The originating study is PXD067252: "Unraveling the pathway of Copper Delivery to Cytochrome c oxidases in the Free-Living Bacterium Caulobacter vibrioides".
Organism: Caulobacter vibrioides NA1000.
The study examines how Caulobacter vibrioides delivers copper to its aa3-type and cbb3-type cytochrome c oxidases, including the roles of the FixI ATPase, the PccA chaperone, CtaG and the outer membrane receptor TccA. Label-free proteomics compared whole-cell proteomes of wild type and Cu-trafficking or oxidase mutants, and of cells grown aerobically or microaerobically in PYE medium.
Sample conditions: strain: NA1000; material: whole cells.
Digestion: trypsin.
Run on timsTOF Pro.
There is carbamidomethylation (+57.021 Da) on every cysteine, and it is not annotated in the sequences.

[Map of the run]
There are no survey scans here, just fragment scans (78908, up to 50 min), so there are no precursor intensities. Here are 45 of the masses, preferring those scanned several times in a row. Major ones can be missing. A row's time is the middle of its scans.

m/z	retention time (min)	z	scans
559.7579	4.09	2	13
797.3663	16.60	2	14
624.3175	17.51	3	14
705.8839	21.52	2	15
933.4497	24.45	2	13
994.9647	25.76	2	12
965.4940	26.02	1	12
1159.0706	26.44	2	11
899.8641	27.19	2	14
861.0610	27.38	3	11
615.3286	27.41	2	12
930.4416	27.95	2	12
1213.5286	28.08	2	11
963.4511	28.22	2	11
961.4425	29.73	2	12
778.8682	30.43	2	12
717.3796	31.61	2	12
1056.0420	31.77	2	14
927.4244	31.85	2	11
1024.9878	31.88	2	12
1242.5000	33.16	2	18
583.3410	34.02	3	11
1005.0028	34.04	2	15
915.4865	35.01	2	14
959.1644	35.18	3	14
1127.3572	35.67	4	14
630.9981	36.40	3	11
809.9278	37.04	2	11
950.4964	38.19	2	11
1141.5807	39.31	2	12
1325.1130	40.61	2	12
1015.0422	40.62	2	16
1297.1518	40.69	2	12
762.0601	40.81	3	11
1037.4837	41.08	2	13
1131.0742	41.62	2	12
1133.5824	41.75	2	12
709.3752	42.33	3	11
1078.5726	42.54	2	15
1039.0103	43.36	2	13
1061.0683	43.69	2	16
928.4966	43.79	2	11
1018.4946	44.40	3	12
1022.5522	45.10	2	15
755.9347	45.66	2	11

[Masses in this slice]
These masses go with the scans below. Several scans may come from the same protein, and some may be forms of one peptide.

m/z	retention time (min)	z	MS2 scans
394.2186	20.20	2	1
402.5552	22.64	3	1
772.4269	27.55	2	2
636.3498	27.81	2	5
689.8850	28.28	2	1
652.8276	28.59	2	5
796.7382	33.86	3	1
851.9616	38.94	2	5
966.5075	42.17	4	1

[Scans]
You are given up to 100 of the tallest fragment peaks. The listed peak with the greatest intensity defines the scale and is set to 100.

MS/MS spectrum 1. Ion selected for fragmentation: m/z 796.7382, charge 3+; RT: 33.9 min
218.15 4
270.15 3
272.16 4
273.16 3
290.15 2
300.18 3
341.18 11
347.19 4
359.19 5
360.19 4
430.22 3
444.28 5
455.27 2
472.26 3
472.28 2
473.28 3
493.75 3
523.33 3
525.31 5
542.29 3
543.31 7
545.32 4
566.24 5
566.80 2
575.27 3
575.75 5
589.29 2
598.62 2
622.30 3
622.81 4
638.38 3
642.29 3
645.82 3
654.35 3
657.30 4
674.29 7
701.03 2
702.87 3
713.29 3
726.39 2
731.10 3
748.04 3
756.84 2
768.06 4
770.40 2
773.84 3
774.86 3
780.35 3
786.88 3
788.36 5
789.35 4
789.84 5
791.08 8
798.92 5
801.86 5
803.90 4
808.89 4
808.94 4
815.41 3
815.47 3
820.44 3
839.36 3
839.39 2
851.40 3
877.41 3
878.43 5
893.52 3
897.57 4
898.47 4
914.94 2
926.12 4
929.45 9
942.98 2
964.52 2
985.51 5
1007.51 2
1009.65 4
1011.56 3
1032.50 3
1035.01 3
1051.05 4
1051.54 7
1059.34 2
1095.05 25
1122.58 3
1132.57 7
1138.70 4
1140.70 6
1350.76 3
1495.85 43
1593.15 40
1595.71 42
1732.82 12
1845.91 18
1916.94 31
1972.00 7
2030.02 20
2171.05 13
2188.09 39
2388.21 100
Interpretation: SLSAIALNKDDQFSTHEIAEAK
Confidence: 0.99
Protein: Uncharacterized protein (CCNA_03297, A0A0H3CCY1)
Fragment matches:
- 218.15: y2
- 270.15: b3-H2O
- 341.18: b4-H2O
- 347.19: y3
- 359.19: b4
- 444.28: a5
- 472.28: b5
- 525.31: b6-H2O
- 543.31: b6
- 622.30: y11-NH3²⁺
- 622.81: y11-NH3²⁺ iso1
- 638.38: b7-H2O
- 701.03: y19³⁺
- 791.08: precursor-NH3³⁺
- 898.47: y8
- 914.94: y16-NH3²⁺
- 929.45: b17²⁺
- 985.51: y9
- 1051.05: y19²⁺
- 1051.54: y19²⁺ iso1
- 1132.57: y10
- 1732.82: y15
- 1845.91: y16
- 1916.94: y17
- 2030.02: y18
- 2171.05: b20
- 2188.09: y20
- 2388.21: precursor

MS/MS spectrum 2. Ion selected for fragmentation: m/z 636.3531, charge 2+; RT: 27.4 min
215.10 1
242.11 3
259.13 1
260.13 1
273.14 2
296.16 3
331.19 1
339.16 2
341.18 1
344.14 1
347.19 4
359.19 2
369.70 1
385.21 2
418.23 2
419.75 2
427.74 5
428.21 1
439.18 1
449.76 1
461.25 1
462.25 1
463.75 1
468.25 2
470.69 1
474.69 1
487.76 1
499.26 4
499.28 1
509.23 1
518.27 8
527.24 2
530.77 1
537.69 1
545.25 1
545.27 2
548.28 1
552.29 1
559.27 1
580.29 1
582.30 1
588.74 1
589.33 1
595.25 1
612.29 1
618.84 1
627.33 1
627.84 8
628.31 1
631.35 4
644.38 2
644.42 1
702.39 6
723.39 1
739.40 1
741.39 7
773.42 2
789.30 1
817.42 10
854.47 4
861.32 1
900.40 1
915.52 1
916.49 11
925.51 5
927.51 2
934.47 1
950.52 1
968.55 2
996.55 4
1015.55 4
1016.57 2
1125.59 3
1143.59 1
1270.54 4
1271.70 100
Interpretation: QRVDELLAAEK
Confidence: 0.99
Protein: Cyclase homology domain protein (CCNA_01481, A0A0H3C870)
Fragment matches:
- 259.13: y2-NH3
- 347.19: y3
- 418.23: y4
- 427.74: b7²⁺
- 499.26: b4
- 627.84: precursor-NH3²⁺
- 628.31: b5
- 723.39: b6-H2O
- 741.39: b6
- 854.47: b7
- 925.51: b8
- 968.55: a9
- 996.55: b9
- 1125.59: b10
- 1271.70: precursor

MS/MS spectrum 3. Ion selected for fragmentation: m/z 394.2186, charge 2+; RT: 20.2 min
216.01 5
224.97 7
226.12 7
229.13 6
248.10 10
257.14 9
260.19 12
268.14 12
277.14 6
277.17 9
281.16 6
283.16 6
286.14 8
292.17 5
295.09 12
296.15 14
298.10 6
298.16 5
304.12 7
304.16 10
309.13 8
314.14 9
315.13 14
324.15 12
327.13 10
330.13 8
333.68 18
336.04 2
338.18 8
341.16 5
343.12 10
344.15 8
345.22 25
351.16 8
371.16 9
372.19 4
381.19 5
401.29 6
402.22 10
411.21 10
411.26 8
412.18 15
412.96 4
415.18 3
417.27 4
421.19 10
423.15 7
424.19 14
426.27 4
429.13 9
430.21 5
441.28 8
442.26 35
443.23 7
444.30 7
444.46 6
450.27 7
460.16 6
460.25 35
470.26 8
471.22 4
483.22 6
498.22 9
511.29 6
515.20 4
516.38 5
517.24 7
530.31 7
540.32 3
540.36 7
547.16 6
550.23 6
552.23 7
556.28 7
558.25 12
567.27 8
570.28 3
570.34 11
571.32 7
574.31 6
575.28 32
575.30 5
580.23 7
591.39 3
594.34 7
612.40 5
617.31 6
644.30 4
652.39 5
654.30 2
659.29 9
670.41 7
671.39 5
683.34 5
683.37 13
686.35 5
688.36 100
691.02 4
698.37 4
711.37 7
Interpretation: VLDDVAR
Confidence: 0.75
Other contenders: none of these - 0.25
Protein: Outer membrane protein (CCNA_00201, A0A0H3C5D4), if the peptide is right
Fragment matches:
- 229.13: y2-NH3
- 286.14: int. DVA
- 344.15: int. LDD
- 345.22: y3
- 443.23: y4-NH3
- 460.25: y4
- 558.25: y5-NH3
- 575.28: y5
- 688.36: y6

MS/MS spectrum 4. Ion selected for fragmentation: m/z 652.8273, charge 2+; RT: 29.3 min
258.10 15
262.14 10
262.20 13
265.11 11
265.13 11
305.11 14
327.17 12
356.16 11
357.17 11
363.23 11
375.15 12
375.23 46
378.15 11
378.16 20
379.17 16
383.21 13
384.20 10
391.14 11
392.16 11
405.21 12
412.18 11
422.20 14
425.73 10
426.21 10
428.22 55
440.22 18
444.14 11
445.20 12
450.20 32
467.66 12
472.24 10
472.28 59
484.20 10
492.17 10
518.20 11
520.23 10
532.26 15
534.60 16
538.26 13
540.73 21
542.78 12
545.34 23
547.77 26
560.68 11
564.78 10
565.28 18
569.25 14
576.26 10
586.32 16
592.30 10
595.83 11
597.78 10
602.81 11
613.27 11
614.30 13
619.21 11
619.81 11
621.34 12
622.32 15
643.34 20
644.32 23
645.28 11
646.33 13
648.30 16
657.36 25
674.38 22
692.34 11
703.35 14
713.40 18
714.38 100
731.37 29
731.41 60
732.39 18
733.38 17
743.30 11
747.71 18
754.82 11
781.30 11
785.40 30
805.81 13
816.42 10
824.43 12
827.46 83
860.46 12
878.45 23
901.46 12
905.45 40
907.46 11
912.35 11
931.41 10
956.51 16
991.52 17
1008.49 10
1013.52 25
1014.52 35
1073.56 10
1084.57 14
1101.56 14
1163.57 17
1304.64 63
Interpretation: GYAGELGANPIDK
Confidence: 0.99
Protein: Protein-methionine-sulfoxide reductase heme-binding subunit MsrQ (msrQ, Q9A4T3)
Fragment matches:
- 262.14: y2
- 375.23: y3
- 472.28: y4
- 542.78: y11²⁺
- 586.32: y5
- 644.32: precursor-NH3²⁺
- 648.30: b7
- 657.36: y6
- 714.38: y7
- 827.46: y8
- 956.51: y9
- 1013.52: y10
- 1084.57: y11
- 1304.64: precursor

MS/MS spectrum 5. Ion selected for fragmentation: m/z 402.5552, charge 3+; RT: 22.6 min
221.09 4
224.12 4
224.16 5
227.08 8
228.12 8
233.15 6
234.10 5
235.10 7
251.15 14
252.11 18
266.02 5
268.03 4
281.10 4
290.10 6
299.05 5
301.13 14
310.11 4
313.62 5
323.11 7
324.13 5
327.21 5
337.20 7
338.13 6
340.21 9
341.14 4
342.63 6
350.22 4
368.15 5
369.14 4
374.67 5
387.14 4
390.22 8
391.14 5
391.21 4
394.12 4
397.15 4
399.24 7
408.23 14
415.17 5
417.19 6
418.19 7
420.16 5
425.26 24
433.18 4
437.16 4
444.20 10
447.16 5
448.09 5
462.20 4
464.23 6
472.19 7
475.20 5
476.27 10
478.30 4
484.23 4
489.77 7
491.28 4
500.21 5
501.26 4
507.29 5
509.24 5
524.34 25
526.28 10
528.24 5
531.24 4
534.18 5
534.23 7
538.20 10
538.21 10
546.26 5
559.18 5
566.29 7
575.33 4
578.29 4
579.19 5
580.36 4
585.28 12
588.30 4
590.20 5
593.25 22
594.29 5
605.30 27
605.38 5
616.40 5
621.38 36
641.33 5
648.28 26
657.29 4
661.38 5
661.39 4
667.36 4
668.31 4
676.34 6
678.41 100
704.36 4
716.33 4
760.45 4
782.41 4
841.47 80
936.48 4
Interpretation: IGGHYGPVHLR
Confidence: 0.99
Protein: Cyclase homology domain protein (CCNA_01481, A0A0H3C870)
Fragment matches:
- 350.22: int. VHL
- 391.21: b8²⁺
- 408.23: y3-NH3
- 415.17: int. GGHY
- 425.26: y3
- 489.77: y8²⁺
- 524.34: y4
- 585.28: b6
- 621.38: y5
- 661.38: y6-NH3
- 678.41: y6
- 841.47: y7

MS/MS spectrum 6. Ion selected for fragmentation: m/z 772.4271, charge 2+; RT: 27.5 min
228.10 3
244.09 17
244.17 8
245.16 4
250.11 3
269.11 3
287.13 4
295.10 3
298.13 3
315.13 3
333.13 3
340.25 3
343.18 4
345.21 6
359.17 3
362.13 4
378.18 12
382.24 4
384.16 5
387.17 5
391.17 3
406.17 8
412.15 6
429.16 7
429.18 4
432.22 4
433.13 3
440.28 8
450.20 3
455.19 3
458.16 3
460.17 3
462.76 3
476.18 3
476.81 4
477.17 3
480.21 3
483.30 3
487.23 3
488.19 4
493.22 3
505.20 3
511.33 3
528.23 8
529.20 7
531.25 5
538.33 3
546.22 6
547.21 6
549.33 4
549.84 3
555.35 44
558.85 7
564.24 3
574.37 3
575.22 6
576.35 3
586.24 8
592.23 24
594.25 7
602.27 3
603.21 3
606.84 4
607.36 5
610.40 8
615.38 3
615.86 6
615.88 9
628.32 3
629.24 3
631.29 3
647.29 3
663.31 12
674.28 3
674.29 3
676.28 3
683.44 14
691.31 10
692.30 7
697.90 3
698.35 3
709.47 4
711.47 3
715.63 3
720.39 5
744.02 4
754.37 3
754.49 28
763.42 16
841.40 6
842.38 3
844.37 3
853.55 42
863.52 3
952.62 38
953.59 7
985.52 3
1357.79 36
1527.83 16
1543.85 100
Interpretation: DAGANYVVAKPITPK
Confidence: 0.99
Protein: Single domain receiver protein CleA (cleA, A0A0H3C5X2)
Fragment matches:
- 244.09: b3
- 244.17: y2
- 315.13: b4
- 345.21: y3
- 406.17: int. GANY
- 412.15: b5-NH3
- 429.18: b5
- 440.28: y4-H2O
- 476.81: y9²⁺
- 538.33: y5-NH3
- 549.84: y10-NH3²⁺
- 555.35: y5
- 564.24: a6
- 575.22: b6-NH3
- 592.23: b6
- 606.84: y11-NH3²⁺
- 663.31: a7
- 674.28: b7-NH3
- 683.44: y6
- 691.31: b7
- 754.49: y7
- 763.42: precursor-H2O²⁺
- 844.37: b9-NH3
- 853.55: y8
- 952.62: y9
- 1357.79: y13
- 1543.85: precursor

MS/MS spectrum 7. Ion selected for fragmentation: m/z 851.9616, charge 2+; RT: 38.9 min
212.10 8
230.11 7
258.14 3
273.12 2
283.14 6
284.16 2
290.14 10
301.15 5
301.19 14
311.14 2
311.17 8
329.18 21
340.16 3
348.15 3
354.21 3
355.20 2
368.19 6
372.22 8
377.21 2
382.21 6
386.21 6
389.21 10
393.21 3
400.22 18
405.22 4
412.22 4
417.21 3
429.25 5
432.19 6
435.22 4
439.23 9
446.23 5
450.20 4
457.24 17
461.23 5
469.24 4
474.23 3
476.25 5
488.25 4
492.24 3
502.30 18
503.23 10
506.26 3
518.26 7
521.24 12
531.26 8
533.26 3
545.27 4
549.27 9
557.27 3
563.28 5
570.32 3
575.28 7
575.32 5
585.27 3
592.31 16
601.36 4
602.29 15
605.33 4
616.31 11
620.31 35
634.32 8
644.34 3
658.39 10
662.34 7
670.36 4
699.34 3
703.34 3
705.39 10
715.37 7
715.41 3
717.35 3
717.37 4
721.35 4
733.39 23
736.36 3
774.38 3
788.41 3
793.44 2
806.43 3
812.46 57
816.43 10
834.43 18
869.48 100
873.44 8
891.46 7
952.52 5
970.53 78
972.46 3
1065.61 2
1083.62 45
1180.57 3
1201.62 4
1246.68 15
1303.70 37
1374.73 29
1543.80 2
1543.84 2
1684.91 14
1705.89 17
Interpretation: ASAVAGYLTGPGGVLVDR
Confidence: 0.98
Protein: Outer membrane protein (CCNA_00201, A0A0H3C5D4)
Fragment matches:
- 212.10: b3-H2O
- 230.11: b3
- 258.14: int. SAV
- 273.12: y2-NH3
- 290.14: y2
- 301.19: a4
- 311.17: b4-H2O
- 329.18: b4
- 372.22: a5
- 382.21: b5-H2O
- 389.21: y3
- 400.22: b5
- 405.22: int. AGYL
- 429.25: a6
- 439.23: b6-H2O
- 457.24: b6
- 502.30: y4
- 592.31: a7
- 601.36: y5
- 602.29: b7-H2O
- 620.31: b7
- 658.39: y6
- 705.39: a8
- 715.37: b8-H2O
- 715.41: y7
- 733.39: b8
- 812.46: y8
- 834.43: b9
- 869.48: y9
- 873.44: b10-H2O
- 891.46: b10
- 952.52: y10-H2O
- 970.53: y10
- 1065.61: y11-H2O
- 1083.62: y11
- 1201.62: b14
- 1246.68: y12
- 1303.70: y13
- 1374.73: y14

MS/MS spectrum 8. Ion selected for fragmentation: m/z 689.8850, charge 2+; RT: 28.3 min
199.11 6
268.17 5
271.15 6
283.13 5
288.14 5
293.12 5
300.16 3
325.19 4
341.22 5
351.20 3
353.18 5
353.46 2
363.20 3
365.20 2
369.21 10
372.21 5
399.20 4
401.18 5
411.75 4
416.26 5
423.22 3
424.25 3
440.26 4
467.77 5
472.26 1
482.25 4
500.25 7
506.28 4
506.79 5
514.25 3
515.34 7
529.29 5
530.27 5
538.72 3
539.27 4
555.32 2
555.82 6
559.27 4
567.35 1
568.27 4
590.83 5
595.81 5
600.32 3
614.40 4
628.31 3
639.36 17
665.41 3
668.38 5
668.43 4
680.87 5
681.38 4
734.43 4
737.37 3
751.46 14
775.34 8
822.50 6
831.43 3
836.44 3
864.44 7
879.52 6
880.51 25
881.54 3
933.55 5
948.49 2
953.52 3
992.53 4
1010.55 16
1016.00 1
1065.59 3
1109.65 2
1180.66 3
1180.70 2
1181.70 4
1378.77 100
Interpretation: TPAVMGAHVVVAAR
Confidence: 0.99
Protein: Cyclase homology domain protein (CCNA_01481, A0A0H3C870)
Fragment matches:
- 199.11: b2
- 288.14: int. VMG
- 341.22: a4
- 351.20: b4-H2O
- 369.21: b4
- 399.20: int. PAVM
- 411.75: y8²⁺
- 416.26: y4
- 440.26: y9²⁺
- 482.25: b10²⁺
- 500.25: b5
- 515.34: y5
- 539.27: b6-H2O
- 555.32: y11²⁺
- 590.83: y12²⁺
- 614.40: y6
- 628.31: b7
- 639.36: y13²⁺
- 680.87: precursor-H2O²⁺
- 681.38: precursor-NH3²⁺
- 734.43: y7-NH3
- 751.46: y7
- 822.50: y8
- 836.44: a9
- 864.44: b9
- 879.52: y9
- 1010.55: y10
- 1109.65: y11
- 1180.66: y12

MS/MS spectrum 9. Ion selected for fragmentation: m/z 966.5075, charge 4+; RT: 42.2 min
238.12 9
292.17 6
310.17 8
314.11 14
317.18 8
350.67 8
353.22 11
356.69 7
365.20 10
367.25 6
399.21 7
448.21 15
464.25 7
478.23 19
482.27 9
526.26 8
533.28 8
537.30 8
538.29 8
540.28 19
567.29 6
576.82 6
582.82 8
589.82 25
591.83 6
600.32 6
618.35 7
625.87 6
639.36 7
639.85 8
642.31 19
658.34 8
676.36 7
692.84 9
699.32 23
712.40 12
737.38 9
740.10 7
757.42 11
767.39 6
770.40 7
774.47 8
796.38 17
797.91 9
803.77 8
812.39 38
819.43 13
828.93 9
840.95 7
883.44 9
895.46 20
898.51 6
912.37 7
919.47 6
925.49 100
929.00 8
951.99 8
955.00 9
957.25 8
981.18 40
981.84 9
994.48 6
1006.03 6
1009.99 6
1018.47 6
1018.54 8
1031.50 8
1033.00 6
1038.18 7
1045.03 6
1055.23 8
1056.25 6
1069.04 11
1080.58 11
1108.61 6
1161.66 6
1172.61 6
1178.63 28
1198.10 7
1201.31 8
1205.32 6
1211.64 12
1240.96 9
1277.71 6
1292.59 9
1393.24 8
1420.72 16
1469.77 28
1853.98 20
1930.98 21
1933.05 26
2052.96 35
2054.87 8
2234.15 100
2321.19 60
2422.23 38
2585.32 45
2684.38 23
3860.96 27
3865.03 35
Interpretation: unidentified
Several fragments fit a peptide of similar m/z: AGHVNYGIIPGVVYTSPEVATVGKTEDELKAEGVAYK, charge 4, m/z 966.25; its peaks: y2 310.17, b4 365.20, y5 537.30, b7 699.32, y7 737.38, b9 925.49, b12 1178.63, y21 2234.15, y22 2321.19, y23 2422.23, y25 2684.38

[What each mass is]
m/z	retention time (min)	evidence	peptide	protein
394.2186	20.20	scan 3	VLDDVAR (uncertain)	Outer membrane protein (A0A0H3C5D4), if the peptide is right
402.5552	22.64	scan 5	IGGHYGPVHLR	Cyclase homology domain protein (A0A0H3C870)
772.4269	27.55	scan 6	DAGANYVVAKPITPK	cleA
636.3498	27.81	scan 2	QRVDELLAAEK	Cyclase homology domain protein (A0A0H3C870)
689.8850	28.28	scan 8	TPAVMGAHVVVAAR	Cyclase homology domain protein (A0A0H3C870)
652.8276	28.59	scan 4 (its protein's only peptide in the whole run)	GYAGELGANPIDK	msrQ (rests on one peptide)
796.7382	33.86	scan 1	SLSAIALNKDDQFSTHEIAEAK	Uncharacterized protein (A0A0H3CCY1)
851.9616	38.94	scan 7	ASAVAGYLTGPGGVLVDR	Outer membrane protein (A0A0H3C5D4)
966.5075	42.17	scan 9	no label	-

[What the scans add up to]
- Scans 2, 5 and 8: 3 peptides of Cyclase homology domain protein (CCNA_01481, A0A0H3C870). These scans cover residues 240-250, 497-507 and 514-527 of its 581 residues.